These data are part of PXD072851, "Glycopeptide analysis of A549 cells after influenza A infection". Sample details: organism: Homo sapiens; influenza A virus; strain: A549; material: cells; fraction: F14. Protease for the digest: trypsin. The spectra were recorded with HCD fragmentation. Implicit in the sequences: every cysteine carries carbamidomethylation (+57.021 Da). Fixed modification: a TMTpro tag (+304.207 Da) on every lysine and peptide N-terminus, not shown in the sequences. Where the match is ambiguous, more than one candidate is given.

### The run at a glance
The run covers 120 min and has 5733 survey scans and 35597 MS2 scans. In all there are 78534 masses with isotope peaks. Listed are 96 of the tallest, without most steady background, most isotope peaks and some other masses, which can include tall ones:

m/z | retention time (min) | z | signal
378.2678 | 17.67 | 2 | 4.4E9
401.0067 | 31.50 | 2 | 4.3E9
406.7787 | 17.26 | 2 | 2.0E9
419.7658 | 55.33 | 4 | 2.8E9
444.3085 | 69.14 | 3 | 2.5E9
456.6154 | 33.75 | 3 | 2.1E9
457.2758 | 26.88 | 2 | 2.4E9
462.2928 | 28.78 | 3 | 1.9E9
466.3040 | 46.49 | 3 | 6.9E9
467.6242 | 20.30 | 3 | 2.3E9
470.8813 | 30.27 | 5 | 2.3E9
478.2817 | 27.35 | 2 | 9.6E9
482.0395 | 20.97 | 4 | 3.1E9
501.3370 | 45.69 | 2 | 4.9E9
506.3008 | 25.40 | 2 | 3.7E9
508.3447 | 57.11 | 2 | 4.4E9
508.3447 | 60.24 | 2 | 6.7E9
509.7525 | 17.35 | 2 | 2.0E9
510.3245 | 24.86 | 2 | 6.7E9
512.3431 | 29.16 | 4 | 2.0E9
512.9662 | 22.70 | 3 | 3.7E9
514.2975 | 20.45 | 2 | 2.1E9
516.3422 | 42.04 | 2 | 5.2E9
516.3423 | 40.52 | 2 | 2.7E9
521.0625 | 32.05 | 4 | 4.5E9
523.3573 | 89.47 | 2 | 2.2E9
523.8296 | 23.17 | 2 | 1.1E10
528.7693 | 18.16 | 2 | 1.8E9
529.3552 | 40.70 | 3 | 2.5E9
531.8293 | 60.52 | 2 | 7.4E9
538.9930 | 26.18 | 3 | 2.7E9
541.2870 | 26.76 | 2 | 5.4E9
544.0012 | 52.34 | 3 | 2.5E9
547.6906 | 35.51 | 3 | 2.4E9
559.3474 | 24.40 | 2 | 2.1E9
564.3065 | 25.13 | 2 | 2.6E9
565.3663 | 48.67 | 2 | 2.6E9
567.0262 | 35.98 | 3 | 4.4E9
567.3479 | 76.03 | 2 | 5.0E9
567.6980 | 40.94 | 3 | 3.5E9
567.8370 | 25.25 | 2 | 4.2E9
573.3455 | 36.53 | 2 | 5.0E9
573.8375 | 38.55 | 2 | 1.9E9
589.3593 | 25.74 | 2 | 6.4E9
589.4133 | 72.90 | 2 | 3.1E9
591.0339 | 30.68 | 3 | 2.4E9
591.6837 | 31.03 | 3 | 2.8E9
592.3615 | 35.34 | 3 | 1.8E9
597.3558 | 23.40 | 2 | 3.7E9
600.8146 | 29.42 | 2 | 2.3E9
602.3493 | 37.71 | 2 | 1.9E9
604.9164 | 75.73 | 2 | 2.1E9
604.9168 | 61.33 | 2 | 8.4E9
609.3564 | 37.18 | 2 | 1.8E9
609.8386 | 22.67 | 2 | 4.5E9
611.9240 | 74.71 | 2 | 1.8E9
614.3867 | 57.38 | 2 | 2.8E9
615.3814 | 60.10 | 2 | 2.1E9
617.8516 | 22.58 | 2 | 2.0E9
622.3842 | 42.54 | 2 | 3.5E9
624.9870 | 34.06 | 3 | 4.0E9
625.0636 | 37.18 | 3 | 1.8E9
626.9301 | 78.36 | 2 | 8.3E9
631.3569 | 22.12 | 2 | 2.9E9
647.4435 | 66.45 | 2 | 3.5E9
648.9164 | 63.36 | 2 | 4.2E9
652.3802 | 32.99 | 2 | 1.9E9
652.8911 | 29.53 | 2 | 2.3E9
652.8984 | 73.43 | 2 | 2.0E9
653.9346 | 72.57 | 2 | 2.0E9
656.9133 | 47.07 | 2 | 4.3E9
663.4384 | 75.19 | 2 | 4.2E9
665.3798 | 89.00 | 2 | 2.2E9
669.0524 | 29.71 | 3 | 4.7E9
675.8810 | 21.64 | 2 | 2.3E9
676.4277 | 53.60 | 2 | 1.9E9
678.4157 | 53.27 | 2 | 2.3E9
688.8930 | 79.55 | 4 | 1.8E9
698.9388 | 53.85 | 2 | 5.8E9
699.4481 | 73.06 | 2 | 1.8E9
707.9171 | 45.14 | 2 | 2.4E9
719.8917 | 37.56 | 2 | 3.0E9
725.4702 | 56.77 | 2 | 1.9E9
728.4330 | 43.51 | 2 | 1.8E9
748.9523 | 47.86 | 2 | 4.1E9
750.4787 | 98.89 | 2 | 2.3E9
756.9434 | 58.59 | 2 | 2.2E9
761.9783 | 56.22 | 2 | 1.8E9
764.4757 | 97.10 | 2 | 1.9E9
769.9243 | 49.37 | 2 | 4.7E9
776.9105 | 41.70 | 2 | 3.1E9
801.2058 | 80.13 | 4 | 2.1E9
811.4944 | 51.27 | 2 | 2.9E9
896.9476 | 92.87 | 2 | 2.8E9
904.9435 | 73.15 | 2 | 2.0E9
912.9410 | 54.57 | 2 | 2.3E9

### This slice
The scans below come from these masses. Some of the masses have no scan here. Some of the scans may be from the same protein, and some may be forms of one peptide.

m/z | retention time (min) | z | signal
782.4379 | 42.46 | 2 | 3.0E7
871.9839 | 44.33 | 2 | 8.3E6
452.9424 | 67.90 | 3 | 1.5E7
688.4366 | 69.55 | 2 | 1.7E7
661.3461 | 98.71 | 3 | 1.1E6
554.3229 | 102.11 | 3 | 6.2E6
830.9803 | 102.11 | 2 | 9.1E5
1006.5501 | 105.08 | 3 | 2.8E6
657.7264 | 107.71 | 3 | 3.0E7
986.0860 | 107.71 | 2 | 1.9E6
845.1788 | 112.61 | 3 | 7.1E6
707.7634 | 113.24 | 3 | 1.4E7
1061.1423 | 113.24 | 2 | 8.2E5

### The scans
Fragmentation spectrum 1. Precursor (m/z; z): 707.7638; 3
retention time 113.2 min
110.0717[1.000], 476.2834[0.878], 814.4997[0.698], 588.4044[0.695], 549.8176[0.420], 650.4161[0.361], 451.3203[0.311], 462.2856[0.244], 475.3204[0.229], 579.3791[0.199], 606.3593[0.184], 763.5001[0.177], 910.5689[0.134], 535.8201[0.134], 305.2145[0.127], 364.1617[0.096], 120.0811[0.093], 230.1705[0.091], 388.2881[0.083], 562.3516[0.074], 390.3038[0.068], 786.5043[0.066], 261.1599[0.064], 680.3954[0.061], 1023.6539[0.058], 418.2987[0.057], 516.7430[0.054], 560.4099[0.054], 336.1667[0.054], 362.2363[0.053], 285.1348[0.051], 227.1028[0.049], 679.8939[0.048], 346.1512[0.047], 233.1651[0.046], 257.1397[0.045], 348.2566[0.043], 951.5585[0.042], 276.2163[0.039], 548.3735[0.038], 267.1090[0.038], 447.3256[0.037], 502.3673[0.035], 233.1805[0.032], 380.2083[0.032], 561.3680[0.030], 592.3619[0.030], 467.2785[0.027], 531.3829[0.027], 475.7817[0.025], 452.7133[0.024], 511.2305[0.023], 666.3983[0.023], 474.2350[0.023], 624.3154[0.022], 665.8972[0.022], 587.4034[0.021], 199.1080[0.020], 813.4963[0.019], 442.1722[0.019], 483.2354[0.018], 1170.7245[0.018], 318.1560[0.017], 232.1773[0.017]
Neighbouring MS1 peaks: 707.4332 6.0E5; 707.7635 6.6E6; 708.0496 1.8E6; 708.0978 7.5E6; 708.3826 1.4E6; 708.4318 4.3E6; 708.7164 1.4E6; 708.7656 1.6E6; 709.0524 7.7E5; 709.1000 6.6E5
Call: GLLPEHFLFLAQK
P(correct): 99%
Other possibilities: none
Annotated peaks:
110.0717[1.000] (imm. H), 476.2834[0.878] (b6 2+), 814.4997[0.698] (b5), 588.4044[0.695] (b3), 549.8176[0.420] (b7 2+), 650.4161[0.361] (y3), 451.3203[0.311] (y1), 462.2856[0.244] (n/a), 475.3204[0.229] (b2), 579.3791[0.199] (y2), 606.3593[0.184] (b8 2+), 763.5001[0.177] (y4), 910.5689[0.134] (y5), 535.8201[0.134] (n/a), 305.2145[0.127] (tag ion), 364.1617[0.096] (PEH internal), 120.0811[0.093] (imm. F), 230.1705[0.091] (n/a), 388.2881[0.083] (n/a), 562.3516[0.074] (y2-NH3), 390.3038[0.068] (n/a), 786.5043[0.066] (a5), 261.1599[0.064] (FL internal), 680.3954[0.061] (b9 2+ iso1), 1023.6539[0.058] (y6), 418.2987[0.057] (n/a), 516.7430[0.054] (n/a), 560.4099[0.054] (a3), 336.1667[0.054] (n/a), 362.2363[0.053] (b1), 285.1348[0.051] (HF internal), 227.1028[0.049] (PE internal), 679.8939[0.048] (b9 2+), 346.1512[0.047] (PEH-H2O internal), 233.1651[0.046] (FL-CO internal), 257.1397[0.045] (HF-CO internal), 348.2566[0.043] (n/a), 951.5585[0.042] (b6), 276.2163[0.039] (n/a), 548.3735[0.038] (n/a), 267.1090[0.038] (EH internal), 447.3256[0.037] (a2), 502.3673[0.035] (n/a), 233.1805[0.032] (n/a), 380.2083[0.032] (n/a), 561.3680[0.030] (y2-H2O), 592.3619[0.030] (n/a), 467.2785[0.027] (b6-H2O 2+), 531.3829[0.027] (n/a), 475.7817[0.025] (n/a), 452.7133[0.024] (n/a), 511.2305[0.023] (PEHF internal), 666.3983[0.023] (n/a), 474.2350[0.023] (n/a), 624.3154[0.022] (PEHFL internal), 665.8972[0.022] (n/a), 587.4034[0.021] (n/a), 199.1080[0.020] (PE-CO internal), 813.4963[0.019] (n/a), 442.1722[0.019] (n/a), 483.2354[0.018] (n/a), 1170.7245[0.018] (y7), 318.1560[0.017] (n/a), 232.1773[0.017] (n/a)

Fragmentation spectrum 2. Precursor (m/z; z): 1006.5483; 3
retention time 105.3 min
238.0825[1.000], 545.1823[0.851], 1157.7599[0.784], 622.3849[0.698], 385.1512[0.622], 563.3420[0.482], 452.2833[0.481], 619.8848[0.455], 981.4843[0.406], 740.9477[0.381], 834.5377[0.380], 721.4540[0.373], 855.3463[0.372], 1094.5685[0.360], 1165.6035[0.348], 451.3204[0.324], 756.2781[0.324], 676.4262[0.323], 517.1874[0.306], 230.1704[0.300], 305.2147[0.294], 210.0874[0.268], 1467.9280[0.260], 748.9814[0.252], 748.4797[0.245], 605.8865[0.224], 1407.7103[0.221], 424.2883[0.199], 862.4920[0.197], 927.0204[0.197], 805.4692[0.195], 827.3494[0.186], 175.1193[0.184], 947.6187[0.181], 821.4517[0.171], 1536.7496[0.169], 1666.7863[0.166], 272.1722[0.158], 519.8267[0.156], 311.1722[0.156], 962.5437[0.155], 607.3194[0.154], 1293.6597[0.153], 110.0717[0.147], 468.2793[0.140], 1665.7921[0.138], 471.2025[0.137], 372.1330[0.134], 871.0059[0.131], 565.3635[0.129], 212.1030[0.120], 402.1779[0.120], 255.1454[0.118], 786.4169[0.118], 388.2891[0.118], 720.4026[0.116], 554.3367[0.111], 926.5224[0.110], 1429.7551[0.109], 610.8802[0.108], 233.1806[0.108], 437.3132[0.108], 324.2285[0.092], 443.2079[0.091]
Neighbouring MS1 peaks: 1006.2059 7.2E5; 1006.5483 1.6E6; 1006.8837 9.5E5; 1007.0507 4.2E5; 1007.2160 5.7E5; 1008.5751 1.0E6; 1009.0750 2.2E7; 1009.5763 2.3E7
Call: KEATSILEENQALCTITSFPR at M+1
P(correct): 99%
Other possibilities: none
Annotated peaks:
238.0825[1.000] (n/a), 545.1823[0.851] (n/a), 1157.7599[0.784] (n/a), 622.3849[0.698] (n/a), 385.1512[0.622] (n/a), 563.3420[0.482] (b5 2+), 452.2833[0.481] (n/a), 619.8848[0.455] (b6 2+), 981.4843[0.406] (y8), 740.9477[0.381] (b8 2+), 834.5377[0.380] (n/a), 721.4540[0.373] (n/a), 855.3463[0.372] (n/a), 1094.5685[0.360] (y9), 1165.6035[0.348] (y10), 451.3204[0.324] (n/a), 756.2781[0.324] (n/a), 676.4262[0.323] (b7 2+), 517.1874[0.306] (n/a), 230.1704[0.300] (n/a), 305.2147[0.294] (tag ion), 210.0874[0.268] (n/a), 1467.9280[0.260] (n/a), 748.9814[0.252] (n/a), 748.4797[0.245] (n/a), 605.8865[0.224] (n/a), 1407.7103[0.221] (y12), 424.2883[0.199] (n/a), 862.4920[0.197] (b10 2+), 927.0204[0.197] (b11 2+ iso1), 805.4692[0.195] (b9 2+), 827.3494[0.186] (n/a), 175.1193[0.184] (y1), 947.6187[0.181] (n/a), 821.4517[0.171] (y7), 1536.7496[0.169] (y13), 1666.7863[0.166] (y14 iso1), 272.1722[0.158] (y2), 519.8267[0.156] (b4 2+), 311.1722[0.156] (n/a), 962.5437[0.155] (n/a), 607.3194[0.154] (y5), 1293.6597[0.153] (y11), 110.0717[0.147] (n/a), 468.2793[0.140] (n/a), 1665.7921[0.138] (y14), 471.2025[0.137] (n/a), 372.1330[0.134] (n/a), 871.0059[0.131] (n/a), 565.3635[0.129] (n/a), 212.1030[0.120] (n/a), 402.1779[0.120] (n/a), 255.1454[0.118] (y2-NH3), 786.4169[0.118] (n/a), 388.2891[0.118] (n/a), 720.4026[0.116] (y6), 554.3367[0.111] (b5-H2O 2+), 926.5224[0.110] (b11 2+), 1429.7551[0.109] (n/a), 610.8802[0.108] (b6-H2O 2+), 233.1806[0.108] (n/a), 437.3132[0.108] (n/a), 324.2285[0.092] (n/a), 443.2079[0.091] (n/a)

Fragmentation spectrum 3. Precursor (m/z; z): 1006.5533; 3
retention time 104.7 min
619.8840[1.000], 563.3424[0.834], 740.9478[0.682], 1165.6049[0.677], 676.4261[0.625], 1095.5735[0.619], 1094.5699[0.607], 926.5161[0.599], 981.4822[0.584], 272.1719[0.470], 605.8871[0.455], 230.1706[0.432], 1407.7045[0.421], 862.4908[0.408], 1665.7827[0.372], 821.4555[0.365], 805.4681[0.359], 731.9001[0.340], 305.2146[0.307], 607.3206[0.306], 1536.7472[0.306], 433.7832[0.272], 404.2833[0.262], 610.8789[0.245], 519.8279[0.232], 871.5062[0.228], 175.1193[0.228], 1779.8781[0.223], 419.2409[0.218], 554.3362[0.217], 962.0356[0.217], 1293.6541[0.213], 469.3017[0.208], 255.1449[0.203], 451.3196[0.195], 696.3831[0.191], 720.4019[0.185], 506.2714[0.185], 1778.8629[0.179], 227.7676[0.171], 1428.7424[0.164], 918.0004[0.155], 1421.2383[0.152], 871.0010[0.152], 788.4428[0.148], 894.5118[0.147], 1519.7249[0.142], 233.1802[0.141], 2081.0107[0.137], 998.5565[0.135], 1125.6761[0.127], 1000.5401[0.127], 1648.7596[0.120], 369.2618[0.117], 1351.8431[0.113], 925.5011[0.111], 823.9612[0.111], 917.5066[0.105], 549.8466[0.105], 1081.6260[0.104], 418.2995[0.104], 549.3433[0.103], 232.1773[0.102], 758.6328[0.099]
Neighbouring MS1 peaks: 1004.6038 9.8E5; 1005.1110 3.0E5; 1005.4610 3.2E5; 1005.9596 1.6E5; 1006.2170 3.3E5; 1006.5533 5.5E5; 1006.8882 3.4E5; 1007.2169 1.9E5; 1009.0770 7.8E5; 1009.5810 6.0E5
Call: KEATSILEENQALCTITSFPR at M+1
P(correct): 99%
Other possibilities: none
Annotated peaks:
619.8840[1.000] (b6 2+), 563.3424[0.834] (b5 2+), 740.9478[0.682] (b8 2+), 1165.6049[0.677] (y10), 676.4261[0.625] (b7 2+), 1095.5735[0.619] (y9 iso1), 1094.5699[0.607] (y9), 926.5161[0.599] (b11 2+), 981.4822[0.584] (y8), 272.1719[0.470] (y2), 605.8871[0.455] (n/a), 230.1706[0.432] (n/a), 1407.7045[0.421] (y12), 862.4908[0.408] (b10 2+), 1665.7827[0.372] (y14), 821.4555[0.365] (y7), 805.4681[0.359] (b9 2+), 731.9001[0.340] (n/a), 305.2146[0.307] (tag ion), 607.3206[0.306] (y5), 1536.7472[0.306] (y13), 433.7832[0.272] (b2 2+), 404.2833[0.262] (n/a), 610.8789[0.245] (b6-H2O 2+), 519.8279[0.232] (b4 2+), 871.5062[0.228] (n/a), 175.1193[0.228] (y1), 1779.8781[0.223] (y15 iso1), 419.2409[0.218] (y3), 554.3362[0.217] (b5-H2O 2+), 962.0356[0.217] (b12 2+), 1293.6541[0.213] (y11), 469.3017[0.208] (b3 2+), 255.1449[0.203] (y2-NH3), 451.3196[0.195] (n/a), 696.3831[0.191] (n/a), 720.4019[0.185] (y6), 506.2714[0.185] (y4), 1778.8629[0.179] (y15), 227.7676[0.171] (n/a), 1428.7424[0.164] (n/a), 918.0004[0.155] (b11-NH3 2+), 1421.2383[0.152] (n/a), 871.0010[0.152] (n/a), 788.4428[0.148] (n/a), 894.5118[0.147] (n/a), 1519.7249[0.142] (y13-NH3), 233.1802[0.141] (n/a), 2081.0107[0.137] (n/a), 998.5565[0.135] (n/a), 1125.6761[0.127] (b5), 1000.5401[0.127] (prec-NH3 3+), 1648.7596[0.120] (y14-NH3), 369.2618[0.117] (b1 2+), 1351.8431[0.113] (b7), 925.5011[0.111] (n/a), 823.9612[0.111] (n/a), 917.5066[0.105] (b11-H2O 2+), 549.8466[0.105] (n/a), 1081.6260[0.104] (n/a), 418.2995[0.104] (n/a), 549.3433[0.103] (n/a), 232.1773[0.102] (n/a), 758.6328[0.099] (n/a)

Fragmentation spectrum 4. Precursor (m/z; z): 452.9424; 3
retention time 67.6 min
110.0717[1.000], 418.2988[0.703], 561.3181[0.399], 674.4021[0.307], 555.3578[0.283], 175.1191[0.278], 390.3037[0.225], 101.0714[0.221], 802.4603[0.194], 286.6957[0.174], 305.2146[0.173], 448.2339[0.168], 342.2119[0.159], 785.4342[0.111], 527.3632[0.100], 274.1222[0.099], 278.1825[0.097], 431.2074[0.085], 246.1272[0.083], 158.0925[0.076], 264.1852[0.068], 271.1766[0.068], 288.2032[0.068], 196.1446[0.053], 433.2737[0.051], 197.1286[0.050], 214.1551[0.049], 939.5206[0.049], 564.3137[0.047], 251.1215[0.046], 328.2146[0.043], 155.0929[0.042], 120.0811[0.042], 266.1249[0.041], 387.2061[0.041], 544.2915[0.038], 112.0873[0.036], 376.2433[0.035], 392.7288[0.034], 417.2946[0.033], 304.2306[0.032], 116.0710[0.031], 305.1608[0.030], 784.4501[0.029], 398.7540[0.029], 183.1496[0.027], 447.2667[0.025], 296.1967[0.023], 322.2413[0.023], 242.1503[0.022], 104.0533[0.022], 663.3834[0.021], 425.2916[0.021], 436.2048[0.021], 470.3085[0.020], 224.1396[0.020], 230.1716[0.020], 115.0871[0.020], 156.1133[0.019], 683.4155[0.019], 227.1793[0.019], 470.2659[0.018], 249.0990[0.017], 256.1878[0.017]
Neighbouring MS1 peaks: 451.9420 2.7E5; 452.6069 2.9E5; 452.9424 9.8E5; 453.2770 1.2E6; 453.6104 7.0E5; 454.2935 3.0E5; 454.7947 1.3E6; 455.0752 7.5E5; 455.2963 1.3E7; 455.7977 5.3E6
Call: LHQILCLR
P(correct): 99%
Other possibilities: none
Annotated peaks:
110.0717[1.000] (imm. H), 418.2988[0.703] (b1), 561.3181[0.399] (y4), 674.4021[0.307] (y5), 555.3578[0.283] (b2), 175.1191[0.278] (y1), 390.3037[0.225] (a1), 101.0714[0.221] (imm. Q), 802.4603[0.194] (y6), 286.6957[0.174] (n/a), 305.2146[0.173] (tag ion), 448.2339[0.168] (y3), 342.2119[0.159] (b3 2+), 785.4342[0.111] (y6-NH3), 527.3632[0.100] (a2), 274.1222[0.099] (LC internal), 278.1825[0.097] (b2 2+), 431.2074[0.085] (y3-NH3), 246.1272[0.083] (LC-CO internal), 158.0925[0.076] (y1-NH3), 264.1852[0.068] (n/a), 271.1766[0.068] (y2-NH3), 288.2032[0.068] (y2), 196.1446[0.053] (n/a), 433.2737[0.051] (n/a), 197.1286[0.050] (n/a), 214.1551[0.049] (QI-CO internal), 939.5206[0.049] (y7), 564.3137[0.047] (n/a), 251.1215[0.046] (n/a), 328.2146[0.043] (n/a), 155.0929[0.042] (n/a), 120.0811[0.042] (n/a), 266.1249[0.041] (HQ internal), 387.2061[0.041] (ILC internal), 544.2915[0.038] (y4-NH3), 112.0873[0.036] (imm. R-NH3), 376.2433[0.035] (n/a), 392.7288[0.034] (n/a), 417.2946[0.033] (n/a), 304.2306[0.032] (n/a), 116.0710[0.031] (n/a), 305.1608[0.030] (n/a), 784.4501[0.029] (n/a), 398.7540[0.029] (b4 2+), 183.1496[0.027] (n/a), 447.2667[0.025] (prec-NH3 3+), 296.1967[0.023] (n/a), 322.2413[0.023] (n/a), 242.1503[0.022] (QI internal), 104.0533[0.022] (n/a), 663.3834[0.021] (n/a), 425.2916[0.021] (n/a), 436.2048[0.021] (n/a), 470.3085[0.020] (n/a), 224.1396[0.020] (n/a), 230.1716[0.020] (n/a), 115.0871[0.020] (n/a), 156.1133[0.019] (n/a), 683.4155[0.019] (b3), 227.1793[0.019] (n/a), 470.2659[0.018] (y7 2+), 249.0990[0.017] (n/a), 256.1878[0.017] (n/a)

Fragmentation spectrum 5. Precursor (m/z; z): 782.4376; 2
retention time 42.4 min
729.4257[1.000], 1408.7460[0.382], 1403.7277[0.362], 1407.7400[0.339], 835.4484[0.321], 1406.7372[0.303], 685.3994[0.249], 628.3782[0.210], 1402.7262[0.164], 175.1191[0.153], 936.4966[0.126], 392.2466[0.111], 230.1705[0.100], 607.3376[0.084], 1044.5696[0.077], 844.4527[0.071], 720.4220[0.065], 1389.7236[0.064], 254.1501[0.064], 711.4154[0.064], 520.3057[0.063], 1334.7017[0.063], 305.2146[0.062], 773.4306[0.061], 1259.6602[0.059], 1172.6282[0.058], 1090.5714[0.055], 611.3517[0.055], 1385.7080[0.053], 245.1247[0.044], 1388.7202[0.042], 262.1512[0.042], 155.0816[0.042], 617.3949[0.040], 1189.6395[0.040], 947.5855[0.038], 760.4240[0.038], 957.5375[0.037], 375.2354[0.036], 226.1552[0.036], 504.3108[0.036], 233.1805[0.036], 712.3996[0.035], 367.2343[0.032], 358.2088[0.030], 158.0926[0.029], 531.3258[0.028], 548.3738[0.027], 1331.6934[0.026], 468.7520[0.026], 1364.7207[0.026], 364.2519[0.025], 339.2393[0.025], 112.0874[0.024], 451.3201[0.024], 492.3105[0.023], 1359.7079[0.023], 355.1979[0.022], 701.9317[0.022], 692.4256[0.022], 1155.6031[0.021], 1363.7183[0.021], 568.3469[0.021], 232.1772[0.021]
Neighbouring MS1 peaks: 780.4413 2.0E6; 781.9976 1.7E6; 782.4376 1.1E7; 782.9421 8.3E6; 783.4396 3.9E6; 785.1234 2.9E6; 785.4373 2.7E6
Call: SQSIDTPGVISR
P(correct): 99%
Other possibilities: none
Annotated peaks:
729.4257[1.000] (y7), 1408.7460[0.382] (n/a), 1403.7277[0.362] (n/a), 1407.7400[0.339] (n/a), 835.4484[0.321] (b5), 1406.7372[0.303] (n/a), 685.3994[0.249] (n/a), 628.3782[0.210] (y6), 1402.7262[0.164] (n/a), 175.1191[0.153] (y1), 936.4966[0.126] (b6), 392.2466[0.111] (b1), 230.1705[0.100] (n/a), 607.3376[0.084] (b3), 1044.5696[0.077] (y10), 844.4527[0.071] (y8), 720.4220[0.065] (b4), 1389.7236[0.064] (n/a), 254.1501[0.064] (PGV internal), 711.4154[0.064] (y7-H2O), 520.3057[0.063] (b2), 1334.7017[0.063] (n/a), 305.2146[0.062] (tag ion), 773.4306[0.061] (prec-H2O 2+), 1259.6602[0.059] (n/a), 1172.6282[0.058] (y11), 1090.5714[0.055] (b8), 611.3517[0.055] (y6-NH3), 1385.7080[0.053] (n/a), 245.1247[0.044] (y2-NH3), 1388.7202[0.042] (n/a), 262.1512[0.042] (y2), 155.0816[0.042] (PG internal), 617.3949[0.040] (n/a), 1189.6395[0.040] (b9), 947.5855[0.038] (n/a), 760.4240[0.038] (n/a), 957.5375[0.037] (y9), 375.2354[0.036] (y3), 226.1552[0.036] (n/a), 504.3108[0.036] (n/a), 233.1805[0.036] (n/a), 712.3996[0.035] (y7-NH3), 367.2343[0.032] (PGVI internal), 358.2088[0.030] (y3-NH3), 158.0926[0.029] (y1-NH3), 531.3258[0.028] (y5), 548.3738[0.027] (n/a), 1331.6934[0.026] (n/a), 468.7520[0.026] (n/a), 1364.7207[0.026] (n/a), 364.2519[0.025] (a1), 339.2393[0.025] (n/a), 112.0874[0.024] (imm. R-NH3), 451.3201[0.024] (n/a), 492.3105[0.023] (a2), 1359.7079[0.023] (n/a), 355.1979[0.022] (TPGV internal), 701.9317[0.022] (n/a), 692.4256[0.022] (a4), 1155.6031[0.021] (y11-NH3), 1363.7183[0.021] (n/a), 568.3469[0.021] (n/a), 232.1772[0.021] (n/a)

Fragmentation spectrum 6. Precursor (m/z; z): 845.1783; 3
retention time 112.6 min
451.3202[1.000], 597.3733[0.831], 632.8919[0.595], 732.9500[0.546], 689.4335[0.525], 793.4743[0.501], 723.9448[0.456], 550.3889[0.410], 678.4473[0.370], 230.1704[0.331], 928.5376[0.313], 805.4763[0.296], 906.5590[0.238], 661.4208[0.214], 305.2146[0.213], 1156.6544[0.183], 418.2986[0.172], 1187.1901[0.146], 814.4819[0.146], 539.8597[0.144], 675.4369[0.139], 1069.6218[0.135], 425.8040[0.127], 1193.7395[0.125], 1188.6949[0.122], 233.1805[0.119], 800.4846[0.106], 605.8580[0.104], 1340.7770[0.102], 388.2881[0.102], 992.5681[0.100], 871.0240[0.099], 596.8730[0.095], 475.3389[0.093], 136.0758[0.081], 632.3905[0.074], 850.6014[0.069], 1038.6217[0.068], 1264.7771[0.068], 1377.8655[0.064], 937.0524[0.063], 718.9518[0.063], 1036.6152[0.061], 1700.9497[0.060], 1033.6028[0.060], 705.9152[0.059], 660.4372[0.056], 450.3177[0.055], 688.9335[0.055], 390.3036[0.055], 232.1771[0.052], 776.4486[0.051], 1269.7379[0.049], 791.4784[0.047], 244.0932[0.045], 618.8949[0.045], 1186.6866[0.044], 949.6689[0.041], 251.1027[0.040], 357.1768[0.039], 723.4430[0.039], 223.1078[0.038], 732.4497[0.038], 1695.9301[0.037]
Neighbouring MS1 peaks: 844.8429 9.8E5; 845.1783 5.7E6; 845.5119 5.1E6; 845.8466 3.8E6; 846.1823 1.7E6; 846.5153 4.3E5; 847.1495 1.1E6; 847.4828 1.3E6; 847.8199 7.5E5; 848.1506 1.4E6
Call: LKVEDALSYLDQVK
P(correct): 99%
Other possibilities: none
Annotated peaks:
451.3202[1.000] (y1), 597.3733[0.831] (b5 2+), 632.8919[0.595] (b6 2+), 732.9500[0.546] (b8 2+), 689.4335[0.525] (b7 2+), 793.4743[0.501] (y4), 723.9448[0.456] (b8-H2O 2+), 550.3889[0.410] (y2), 678.4473[0.370] (y3), 230.1704[0.331] (n/a), 928.5376[0.313] (b11 2+), 805.4763[0.296] (b9-H2O 2+), 906.5590[0.238] (y5), 661.4208[0.214] (y3-NH3), 305.2146[0.213] (tag ion), 1156.6544[0.183] (y7), 418.2986[0.172] (b1), 1187.1901[0.146] (n/a), 814.4819[0.146] (b9 2+), 539.8597[0.144] (b4 2+), 675.4369[0.139] (n/a), 1069.6218[0.135] (y6), 425.8040[0.127] (b2 2+), 1193.7395[0.125] (b5), 1188.6949[0.122] (n/a), 233.1805[0.119] (n/a), 800.4846[0.106] (n/a), 605.8580[0.104] (n/a), 1340.7770[0.102] (y9), 388.2881[0.102] (n/a), 992.5681[0.100] (b12 2+), 871.0240[0.099] (b10 2+), 596.8730[0.095] (n/a), 475.3389[0.093] (b3 2+), 136.0758[0.081] (imm. Y), 632.3905[0.074] (n/a), 850.6014[0.069] (b2), 1038.6217[0.068] (n/a), 1264.7771[0.068] (b6), 1377.8655[0.064] (b7), 937.0524[0.063] (n/a), 718.9518[0.063] (n/a), 1036.6152[0.061] (n/a), 1700.9497[0.060] (n/a), 1033.6028[0.060] (n/a), 705.9152[0.059] (n/a), 660.4372[0.056] (y3-H2O), 450.3177[0.055] (n/a), 688.9335[0.055] (n/a), 390.3036[0.055] (a1), 232.1771[0.052] (n/a), 776.4486[0.051] (y4-NH3), 1269.7379[0.049] (y8), 791.4784[0.047] (n/a), 244.0932[0.045] (DQ internal), 618.8949[0.045] (n/a), 1186.6866[0.044] (n/a), 949.6689[0.041] (b3), 251.1027[0.040] (SY internal), 357.1768[0.039] (LDQ internal), 723.4430[0.039] (n/a), 223.1078[0.038] (SY-CO internal), 732.4497[0.038] (n/a), 1695.9301[0.037] (n/a)

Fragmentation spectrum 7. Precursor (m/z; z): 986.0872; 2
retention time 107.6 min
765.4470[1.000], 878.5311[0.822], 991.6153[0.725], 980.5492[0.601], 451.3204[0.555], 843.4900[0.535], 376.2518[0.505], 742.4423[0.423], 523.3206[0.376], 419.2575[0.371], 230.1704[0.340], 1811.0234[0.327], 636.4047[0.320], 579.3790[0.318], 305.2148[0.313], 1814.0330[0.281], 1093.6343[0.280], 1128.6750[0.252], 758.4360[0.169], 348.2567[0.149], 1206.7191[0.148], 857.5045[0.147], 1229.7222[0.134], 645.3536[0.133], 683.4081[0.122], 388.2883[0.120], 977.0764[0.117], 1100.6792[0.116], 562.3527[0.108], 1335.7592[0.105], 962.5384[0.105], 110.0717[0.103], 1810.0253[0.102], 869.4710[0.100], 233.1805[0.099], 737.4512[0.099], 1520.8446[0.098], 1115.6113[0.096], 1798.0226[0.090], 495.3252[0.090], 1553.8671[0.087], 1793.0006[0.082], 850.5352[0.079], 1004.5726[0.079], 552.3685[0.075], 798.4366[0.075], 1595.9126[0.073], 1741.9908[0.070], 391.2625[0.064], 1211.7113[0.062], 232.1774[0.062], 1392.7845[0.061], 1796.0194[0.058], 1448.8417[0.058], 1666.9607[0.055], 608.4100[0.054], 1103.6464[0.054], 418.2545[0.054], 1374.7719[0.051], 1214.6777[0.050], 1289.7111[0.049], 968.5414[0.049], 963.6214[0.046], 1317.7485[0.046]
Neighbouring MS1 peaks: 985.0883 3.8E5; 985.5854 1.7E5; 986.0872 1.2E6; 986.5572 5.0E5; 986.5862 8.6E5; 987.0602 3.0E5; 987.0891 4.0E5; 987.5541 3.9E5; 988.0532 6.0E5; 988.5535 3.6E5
Call: AFLEILHTYQK
P(correct): 99%
Other possibilities: none
Annotated peaks:
765.4470[1.000] (b4), 878.5311[0.822] (b5), 991.6153[0.725] (b6), 980.5492[0.601] (y5), 451.3204[0.555] (y1), 843.4900[0.535] (y4), 376.2518[0.505] (b1), 742.4423[0.423] (y3), 523.3206[0.376] (b2), 419.2575[0.371] (n/a), 230.1704[0.340] (n/a), 1811.0234[0.327] (n/a), 636.4047[0.320] (b3), 579.3790[0.318] (y2), 305.2148[0.313] (tag ion), 1814.0330[0.281] (n/a), 1093.6343[0.280] (y6), 1128.6750[0.252] (b7), 758.4360[0.169] (n/a), 348.2567[0.149] (a1), 1206.7191[0.148] (y7), 857.5045[0.147] (n/a), 1229.7222[0.134] (b8), 645.3536[0.133] (n/a), 683.4081[0.122] (n/a), 388.2883[0.120] (n/a), 977.0764[0.117] (prec-H2O 2+), 1100.6792[0.116] (a7), 562.3527[0.108] (y2-NH3), 1335.7592[0.105] (y8), 962.5384[0.105] (y5-H2O), 110.0717[0.103] (imm. H), 1810.0253[0.102] (n/a), 869.4710[0.100] (n/a), 233.1805[0.099] (n/a), 737.4512[0.099] (a4), 1520.8446[0.098] (b10), 1115.6113[0.096] (n/a), 1798.0226[0.090] (n/a), 495.3252[0.090] (a2), 1553.8671[0.087] (n/a), 1793.0006[0.082] (n/a), 850.5352[0.079] (a5), 1004.5726[0.079] (n/a), 552.3685[0.075] (n/a), 798.4366[0.075] (n/a), 1595.9126[0.073] (y10), 1741.9908[0.070] (n/a), 391.2625[0.064] (n/a), 1211.7113[0.062] (b8-H2O), 232.1774[0.062] (n/a), 1392.7845[0.061] (b9), 1796.0194[0.058] (n/a), 1448.8417[0.058] (y9), 1666.9607[0.055] (n/a), 608.4100[0.054] (a3), 1103.6464[0.054] (n/a), 418.2545[0.054] (n/a), 1374.7719[0.051] (b9-H2O), 1214.6777[0.050] (n/a), 1289.7111[0.049] (n/a), 968.5414[0.049] (n/a), 963.6214[0.046] (a6), 1317.7485[0.046] (y8-H2O)
Probable co-eluting peptide: NPEIVFVADMTK (2+), giving y2 552.3685, b3 645.3536, y3 683.4081, b4 758.4360, y4 798.4366, b5 857.5045, y5 869.4710, y6 968.5414, b6 1004.5726, b7 1103.6464, y7 1115.6113, y8 1214.6777, b9 1289.7111, y11 1553.8671

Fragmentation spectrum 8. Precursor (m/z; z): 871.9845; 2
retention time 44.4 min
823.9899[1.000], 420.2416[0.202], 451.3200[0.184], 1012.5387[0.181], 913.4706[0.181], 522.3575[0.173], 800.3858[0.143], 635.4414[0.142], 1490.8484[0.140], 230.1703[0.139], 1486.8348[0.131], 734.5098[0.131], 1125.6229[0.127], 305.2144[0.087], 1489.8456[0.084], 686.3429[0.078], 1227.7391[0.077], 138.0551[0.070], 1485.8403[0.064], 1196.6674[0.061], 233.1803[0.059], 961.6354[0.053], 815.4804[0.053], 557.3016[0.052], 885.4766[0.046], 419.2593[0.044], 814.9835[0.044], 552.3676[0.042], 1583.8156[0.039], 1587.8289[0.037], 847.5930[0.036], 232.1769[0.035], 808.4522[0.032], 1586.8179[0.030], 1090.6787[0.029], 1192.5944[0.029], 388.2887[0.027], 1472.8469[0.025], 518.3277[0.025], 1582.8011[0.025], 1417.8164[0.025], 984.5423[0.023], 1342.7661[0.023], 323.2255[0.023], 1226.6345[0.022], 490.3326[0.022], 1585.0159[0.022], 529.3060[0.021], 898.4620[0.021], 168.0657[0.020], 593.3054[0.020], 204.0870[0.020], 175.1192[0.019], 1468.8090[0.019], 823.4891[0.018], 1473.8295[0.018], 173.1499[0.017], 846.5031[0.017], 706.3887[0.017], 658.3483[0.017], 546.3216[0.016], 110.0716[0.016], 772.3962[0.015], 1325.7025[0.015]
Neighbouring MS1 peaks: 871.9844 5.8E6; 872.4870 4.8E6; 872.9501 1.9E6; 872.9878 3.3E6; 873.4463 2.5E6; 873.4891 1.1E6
Call: none found
Several fragments fit a peptide of similar m/z: NVGTGLCADTK (2+), giving y1 451.3200, b2 518.3277, y2 552.3676, b6 846.5031, y5 898.4620, b9 1192.5944, y9 1226.6345, y10 1325.7025

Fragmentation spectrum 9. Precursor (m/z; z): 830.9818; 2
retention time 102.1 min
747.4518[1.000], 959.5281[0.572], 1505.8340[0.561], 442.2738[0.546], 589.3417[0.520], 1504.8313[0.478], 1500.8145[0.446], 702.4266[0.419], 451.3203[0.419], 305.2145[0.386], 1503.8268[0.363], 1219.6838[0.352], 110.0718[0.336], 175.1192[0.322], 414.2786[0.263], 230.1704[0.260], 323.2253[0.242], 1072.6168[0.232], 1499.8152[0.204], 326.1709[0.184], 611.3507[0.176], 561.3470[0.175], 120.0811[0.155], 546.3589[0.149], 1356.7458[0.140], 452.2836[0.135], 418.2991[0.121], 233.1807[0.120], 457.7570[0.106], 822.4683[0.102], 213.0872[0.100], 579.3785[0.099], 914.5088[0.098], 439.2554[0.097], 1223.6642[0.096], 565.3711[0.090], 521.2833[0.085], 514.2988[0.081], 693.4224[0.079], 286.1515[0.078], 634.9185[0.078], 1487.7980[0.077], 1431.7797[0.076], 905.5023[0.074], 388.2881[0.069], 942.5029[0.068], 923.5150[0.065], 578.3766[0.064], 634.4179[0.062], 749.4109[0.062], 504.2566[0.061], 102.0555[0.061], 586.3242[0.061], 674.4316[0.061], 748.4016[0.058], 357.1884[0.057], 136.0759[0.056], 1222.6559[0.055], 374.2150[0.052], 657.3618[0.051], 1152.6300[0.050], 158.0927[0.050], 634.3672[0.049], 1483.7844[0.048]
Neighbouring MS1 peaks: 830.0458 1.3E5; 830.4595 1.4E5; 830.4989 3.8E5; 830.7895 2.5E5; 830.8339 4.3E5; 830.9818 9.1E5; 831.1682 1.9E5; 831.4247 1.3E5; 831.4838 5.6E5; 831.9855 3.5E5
Call: HFIPDLLFAQR
P(correct): 99%
Other possibilities: none
Annotated peaks:
747.4518[1.000] (y6), 959.5281[0.572] (y8), 1505.8340[0.561] (n/a), 442.2738[0.546] (b1), 589.3417[0.520] (b2), 1504.8313[0.478] (n/a), 1500.8145[0.446] (n/a), 702.4266[0.419] (b3), 451.3203[0.419] (n/a), 305.2145[0.386] (tag ion), 1503.8268[0.363] (n/a), 1219.6838[0.352] (y10), 110.0718[0.336] (imm. H), 175.1192[0.322] (y1), 414.2786[0.263] (a1), 230.1704[0.260] (n/a), 323.2253[0.242] (n/a), 1072.6168[0.232] (y9), 1499.8152[0.204] (n/a), 326.1709[0.184] (IPD internal), 611.3507[0.176] (n/a), 561.3470[0.175] (a2), 120.0811[0.155] (imm. F), 546.3589[0.149] (n/a), 1356.7458[0.140] (n/a), 452.2836[0.135] (n/a), 418.2991[0.121] (n/a), 233.1807[0.120] (n/a), 457.7570[0.106] (b5 2+), 822.4683[0.102] (prec-NH3 2+), 213.0872[0.100] (PD internal), 579.3785[0.099] (n/a), 914.5088[0.098] (b5), 439.2554[0.097] (IPDL internal), 1223.6642[0.096] (n/a), 565.3711[0.090] (n/a), 521.2833[0.085] (y4), 514.2988[0.081] (b6 2+), 693.4224[0.079] (n/a), 286.1515[0.078] (y2-NH3), 634.9185[0.078] (n/a), 1487.7980[0.077] (n/a), 1431.7797[0.076] (n/a), 905.5023[0.074] (n/a), 388.2881[0.069] (n/a), 942.5029[0.068] (y8-NH3), 923.5150[0.065] (n/a), 578.3766[0.064] (n/a), 634.4179[0.062] (n/a), 749.4109[0.062] (n/a), 504.2566[0.061] (y4-NH3), 102.0555[0.061] (n/a), 586.3242[0.061] (PDLLF internal), 674.4316[0.061] (a3), 748.4016[0.058] (n/a), 357.1884[0.057] (y3-NH3), 136.0759[0.056] (n/a), 1222.6559[0.055] (n/a), 374.2150[0.052] (y3), 657.3618[0.051] (PDLLFA internal), 1152.6300[0.050] (n/a), 158.0927[0.050] (y1-NH3), 634.3672[0.049] (y5), 1483.7844[0.048] (n/a)

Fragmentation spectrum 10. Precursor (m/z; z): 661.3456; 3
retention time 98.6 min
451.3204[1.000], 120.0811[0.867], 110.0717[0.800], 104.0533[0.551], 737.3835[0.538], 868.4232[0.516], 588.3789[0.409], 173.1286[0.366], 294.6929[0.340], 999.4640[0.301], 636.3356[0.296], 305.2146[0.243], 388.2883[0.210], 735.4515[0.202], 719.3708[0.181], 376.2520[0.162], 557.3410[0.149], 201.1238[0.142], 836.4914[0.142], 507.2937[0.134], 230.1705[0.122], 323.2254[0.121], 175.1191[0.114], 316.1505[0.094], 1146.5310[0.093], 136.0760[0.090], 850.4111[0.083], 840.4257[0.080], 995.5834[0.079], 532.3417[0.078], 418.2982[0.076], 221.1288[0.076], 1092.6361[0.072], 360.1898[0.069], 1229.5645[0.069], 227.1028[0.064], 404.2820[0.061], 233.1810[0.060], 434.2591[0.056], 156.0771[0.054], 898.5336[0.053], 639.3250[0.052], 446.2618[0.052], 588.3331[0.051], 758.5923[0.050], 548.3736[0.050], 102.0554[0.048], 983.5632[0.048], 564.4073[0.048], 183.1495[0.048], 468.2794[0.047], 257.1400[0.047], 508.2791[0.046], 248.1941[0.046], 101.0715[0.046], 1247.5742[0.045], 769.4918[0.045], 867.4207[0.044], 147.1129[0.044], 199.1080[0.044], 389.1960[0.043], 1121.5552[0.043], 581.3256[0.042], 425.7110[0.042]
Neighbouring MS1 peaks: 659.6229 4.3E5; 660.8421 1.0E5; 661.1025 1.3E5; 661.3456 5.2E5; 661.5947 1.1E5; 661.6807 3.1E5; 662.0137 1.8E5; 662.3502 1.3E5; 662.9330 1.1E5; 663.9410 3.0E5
Call: AMETMMFTFHK
P(correct): 99%
Other possibilities: none
Annotated peaks:
451.3204[1.000] (y1), 120.0811[0.867] (imm. F), 110.0717[0.800] (imm. H), 104.0533[0.551] (imm. M), 737.3835[0.538] (b4), 868.4232[0.516] (b5), 588.3789[0.409] (y2), 173.1286[0.366] (n/a), 294.6929[0.340] (y2 2+), 999.4640[0.301] (b6), 636.3356[0.296] (b3), 305.2146[0.243] (tag ion), 388.2883[0.210] (n/a), 735.4515[0.202] (y3), 719.3708[0.181] (b4-H2O), 376.2520[0.162] (b1), 557.3410[0.149] (n/a), 201.1238[0.142] (n/a), 836.4914[0.142] (y4), 507.2937[0.134] (b2), 230.1705[0.122] (n/a), 323.2254[0.121] (n/a), 175.1191[0.114] (n/a), 316.1505[0.094] (n/a), 1146.5310[0.093] (b7), 136.0760[0.090] (n/a), 850.4111[0.083] (b5-H2O), 840.4257[0.080] (a5), 995.5834[0.079] (n/a), 532.3417[0.078] (n/a), 418.2982[0.076] (n/a), 221.1288[0.076] (n/a), 1092.6361[0.072] (n/a), 360.1898[0.069] (n/a), 1229.5645[0.069] (b8-H2O), 227.1028[0.064] (n/a), 404.2820[0.061] (n/a), 233.1810[0.060] (n/a), 434.2591[0.056] (n/a), 156.0771[0.054] (n/a), 898.5336[0.053] (n/a), 639.3250[0.052] (n/a), 446.2618[0.052] (n/a), 588.3331[0.051] (n/a), 758.5923[0.050] (n/a), 548.3736[0.050] (n/a), 102.0554[0.048] (imm. E), 983.5632[0.048] (y5), 564.4073[0.048] (n/a), 183.1495[0.048] (n/a), 468.2794[0.047] (n/a), 257.1400[0.047] (n/a), 508.2791[0.046] (n/a), 248.1941[0.046] (n/a), 101.0715[0.046] (n/a), 1247.5742[0.045] (b8), 769.4918[0.045] (n/a), 867.4207[0.044] (n/a), 147.1129[0.044] (n/a), 199.1080[0.044] (n/a), 389.1960[0.043] (n/a), 1121.5552[0.043] (n/a), 581.3256[0.042] (n/a), 425.7110[0.042] (n/a)

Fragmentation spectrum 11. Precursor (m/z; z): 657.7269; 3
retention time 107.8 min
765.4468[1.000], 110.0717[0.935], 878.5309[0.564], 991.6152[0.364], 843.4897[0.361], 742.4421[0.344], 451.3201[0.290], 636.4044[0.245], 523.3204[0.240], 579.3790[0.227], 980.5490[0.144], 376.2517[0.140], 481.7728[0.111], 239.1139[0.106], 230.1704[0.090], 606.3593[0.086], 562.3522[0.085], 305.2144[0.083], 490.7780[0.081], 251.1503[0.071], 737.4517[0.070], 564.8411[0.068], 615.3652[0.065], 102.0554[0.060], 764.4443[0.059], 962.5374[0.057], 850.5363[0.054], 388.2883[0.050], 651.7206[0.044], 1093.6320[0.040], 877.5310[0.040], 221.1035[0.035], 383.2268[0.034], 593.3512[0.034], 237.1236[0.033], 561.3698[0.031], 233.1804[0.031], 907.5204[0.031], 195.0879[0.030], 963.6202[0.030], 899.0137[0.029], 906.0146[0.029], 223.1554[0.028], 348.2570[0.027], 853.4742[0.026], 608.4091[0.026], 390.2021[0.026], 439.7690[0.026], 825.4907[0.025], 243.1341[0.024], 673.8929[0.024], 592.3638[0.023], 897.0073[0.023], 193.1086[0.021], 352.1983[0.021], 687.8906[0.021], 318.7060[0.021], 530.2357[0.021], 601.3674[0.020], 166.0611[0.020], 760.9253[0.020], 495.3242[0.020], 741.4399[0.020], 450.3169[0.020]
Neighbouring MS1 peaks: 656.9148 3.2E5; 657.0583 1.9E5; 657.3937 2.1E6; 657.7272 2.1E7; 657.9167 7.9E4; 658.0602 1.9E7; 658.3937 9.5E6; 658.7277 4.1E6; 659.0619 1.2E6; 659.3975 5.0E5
Same neutral mass as scan 7, at another charge and at about the same time. The peaks in common include scan 7's b5, b6, y1, y2, y3, y4, y5 and y6.
Call: AFLEILHTYQK
P(correct): 99%
Other possibilities: none
Annotated peaks:
765.4468[1.000] (b4), 110.0717[0.935] (imm. H), 878.5309[0.564] (b5), 991.6152[0.364] (b6), 843.4897[0.361] (y4), 742.4421[0.344] (y3), 451.3201[0.290] (y1), 636.4044[0.245] (b3), 523.3204[0.240] (b2), 579.3790[0.227] (y2), 980.5490[0.144] (y5), 376.2517[0.140] (b1), 481.7728[0.111] (y5-H2O 2+), 239.1139[0.106] (HT internal), 230.1704[0.090] (n/a), 606.3593[0.086] (b8-H2O 2+), 562.3522[0.085] (y2-NH3), 305.2144[0.083] (tag ion), 490.7780[0.081] (y5 2+), 251.1503[0.071] (LH internal), 737.4517[0.070] (a4), 564.8411[0.068] (b7 2+), 615.3652[0.065] (b8 2+), 102.0554[0.060] (imm. E), 764.4443[0.059] (n/a), 962.5374[0.057] (y5-H2O), 850.5363[0.054] (a5), 388.2883[0.050] (n/a), 651.7206[0.044] (prec-H2O 3+), 1093.6320[0.040] (y6), 877.5310[0.040] (n/a), 221.1035[0.035] (HT-H2O internal), 383.2268[0.034] (n/a), 593.3512[0.034] (n/a), 237.1236[0.033] (n/a), 561.3698[0.031] (y2-H2O), 233.1804[0.031] (n/a), 907.5204[0.031] (n/a), 195.0879[0.030] (n/a), 963.6202[0.030] (a6), 899.0137[0.029] (n/a), 906.0146[0.029] (n/a), 223.1554[0.028] (LH-CO internal), 348.2570[0.027] (a1), 853.4742[0.026] (n/a), 608.4091[0.026] (a3), 390.2021[0.026] (FLE internal), 439.7690[0.026] (n/a), 825.4907[0.025] (n/a), 243.1341[0.024] (LE internal), 673.8929[0.024] (n/a), 592.3638[0.023] (n/a), 897.0073[0.023] (n/a), 193.1086[0.021] (n/a), 352.1983[0.021] (LHT internal), 687.8906[0.021] (b9-H2O 2+), 318.7060[0.021] (n/a), 530.2357[0.021] (HTYQ internal), 601.3674[0.020] (n/a), 166.0611[0.020] (n/a), 760.9253[0.020] (b10 2+), 495.3242[0.020] (a2), 741.4399[0.020] (n/a), 450.3169[0.020] (n/a)

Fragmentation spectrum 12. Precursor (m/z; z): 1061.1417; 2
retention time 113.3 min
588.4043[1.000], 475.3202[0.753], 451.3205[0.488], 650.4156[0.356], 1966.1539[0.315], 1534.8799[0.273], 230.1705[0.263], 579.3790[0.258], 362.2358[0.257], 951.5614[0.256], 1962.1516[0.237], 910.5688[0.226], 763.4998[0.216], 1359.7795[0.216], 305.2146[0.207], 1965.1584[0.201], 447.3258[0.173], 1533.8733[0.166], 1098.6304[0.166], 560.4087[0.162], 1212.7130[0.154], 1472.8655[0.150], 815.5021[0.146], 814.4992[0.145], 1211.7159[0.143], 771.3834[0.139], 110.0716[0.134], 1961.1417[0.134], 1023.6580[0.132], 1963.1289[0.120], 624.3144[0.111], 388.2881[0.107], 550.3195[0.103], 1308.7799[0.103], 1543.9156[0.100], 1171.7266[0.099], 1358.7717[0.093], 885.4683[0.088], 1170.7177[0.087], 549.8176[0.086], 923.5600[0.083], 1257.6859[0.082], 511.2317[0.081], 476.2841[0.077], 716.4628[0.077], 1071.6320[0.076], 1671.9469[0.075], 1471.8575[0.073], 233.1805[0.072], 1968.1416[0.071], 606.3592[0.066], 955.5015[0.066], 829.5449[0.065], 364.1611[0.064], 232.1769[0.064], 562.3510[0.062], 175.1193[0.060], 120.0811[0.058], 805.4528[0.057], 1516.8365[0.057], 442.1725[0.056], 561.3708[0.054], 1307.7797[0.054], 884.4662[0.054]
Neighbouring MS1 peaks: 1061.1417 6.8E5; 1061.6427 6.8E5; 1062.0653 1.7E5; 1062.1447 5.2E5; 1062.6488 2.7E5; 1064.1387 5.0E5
Same neutral mass as scan 1, in a different charge state and at about the same time. Shared peaks include scan 1's b8 2+, y1, y2, y3, y4, y5, y6 and y7.
Call: GLLPEHFLFLAQK
P(correct): 99%
Other possibilities: none
Annotated peaks:
588.4043[1.000] (b3), 475.3202[0.753] (b2), 451.3205[0.488] (y1), 650.4156[0.356] (y3), 1966.1539[0.315] (n/a), 1534.8799[0.273] (y10 iso1), 230.1705[0.263] (n/a), 579.3790[0.258] (y2), 362.2358[0.257] (b1), 951.5614[0.256] (b6), 1962.1516[0.237] (n/a), 910.5688[0.226] (y5), 763.4998[0.216] (y4), 1359.7795[0.216] (n/a), 305.2146[0.207] (tag ion), 1965.1584[0.201] (n/a), 447.3258[0.173] (a2), 1533.8733[0.166] (y10), 1098.6304[0.166] (b7), 560.4087[0.162] (a3), 1212.7130[0.154] (b8 iso1), 1472.8655[0.150] (n/a), 815.5021[0.146] (b5 iso1), 814.4992[0.145] (b5), 1211.7159[0.143] (b8), 771.3834[0.139] (PEHFLF internal), 110.0716[0.134] (imm. H), 1961.1417[0.134] (n/a), 1023.6580[0.132] (y6), 1963.1289[0.120] (n/a), 624.3144[0.111] (PEHFL internal), 388.2881[0.107] (n/a), 550.3195[0.103] (b7 2+ iso1), 1308.7799[0.103] (n/a), 1543.9156[0.100] (n/a), 1171.7266[0.099] (y7 iso1), 1358.7717[0.093] (b9), 885.4683[0.088] (n/a), 1170.7177[0.087] (y7), 549.8176[0.086] (b7 2+), 923.5600[0.083] (a6), 1257.6859[0.082] (n/a), 511.2317[0.081] (PEHF internal), 476.2841[0.077] (b6 2+), 716.4628[0.077] (n/a), 1071.6320[0.076] (n/a), 1671.9469[0.075] (n/a), 1471.8575[0.073] (b10), 233.1805[0.072] (n/a), 1968.1416[0.071] (n/a), 606.3592[0.066] (b8 2+), 955.5015[0.066] (n/a), 829.5449[0.065] (n/a), 364.1611[0.064] (PEH internal), 232.1769[0.064] (n/a), 562.3510[0.062] (y2-NH3), 175.1193[0.060] (n/a), 120.0811[0.058] (imm. F), 805.4528[0.057] (n/a), 1516.8365[0.057] (y10-NH3), 442.1725[0.056] (n/a), 561.3708[0.054] (y2-H2O), 1307.7797[0.054] (y8), 884.4662[0.054] (n/a)

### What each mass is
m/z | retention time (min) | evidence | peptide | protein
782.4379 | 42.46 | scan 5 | SQSIDTPGVISR | SIN3A
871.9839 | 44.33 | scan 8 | unknown | -
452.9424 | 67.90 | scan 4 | LHQILCLR | SIN3A
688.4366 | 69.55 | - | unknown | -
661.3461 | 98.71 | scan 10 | AMETMMFTFHK | S100A10
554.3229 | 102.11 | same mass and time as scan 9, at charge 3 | HFIPDLLFAQR | SIN3A
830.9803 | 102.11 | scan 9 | HFIPDLLFAQR | SIN3A
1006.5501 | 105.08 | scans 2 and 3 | KEATSILEENQALCTITSFPR at M+1 | GCLC
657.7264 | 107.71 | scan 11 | AFLEILHTYQK | SIN3A
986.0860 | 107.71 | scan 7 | AFLEILHTYQK | SIN3A
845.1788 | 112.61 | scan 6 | LKVEDALSYLDQVK | SIN3A
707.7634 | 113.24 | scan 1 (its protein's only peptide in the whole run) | GLLPEHFLFLAQK | STAT6 (rests on one peptide)
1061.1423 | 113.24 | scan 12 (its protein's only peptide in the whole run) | GLLPEHFLFLAQK | STAT6 (rests on one peptide)

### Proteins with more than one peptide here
- Scans 4, 5, 6, 7, 9 and 11: 5 peptides of Paired amphipathic helix protein Sin3a (SIN3A, Q96ST3). These scans cover residues 121-134, 156-167, 327-337, 818-828 and 898-905 of its 1273 residues.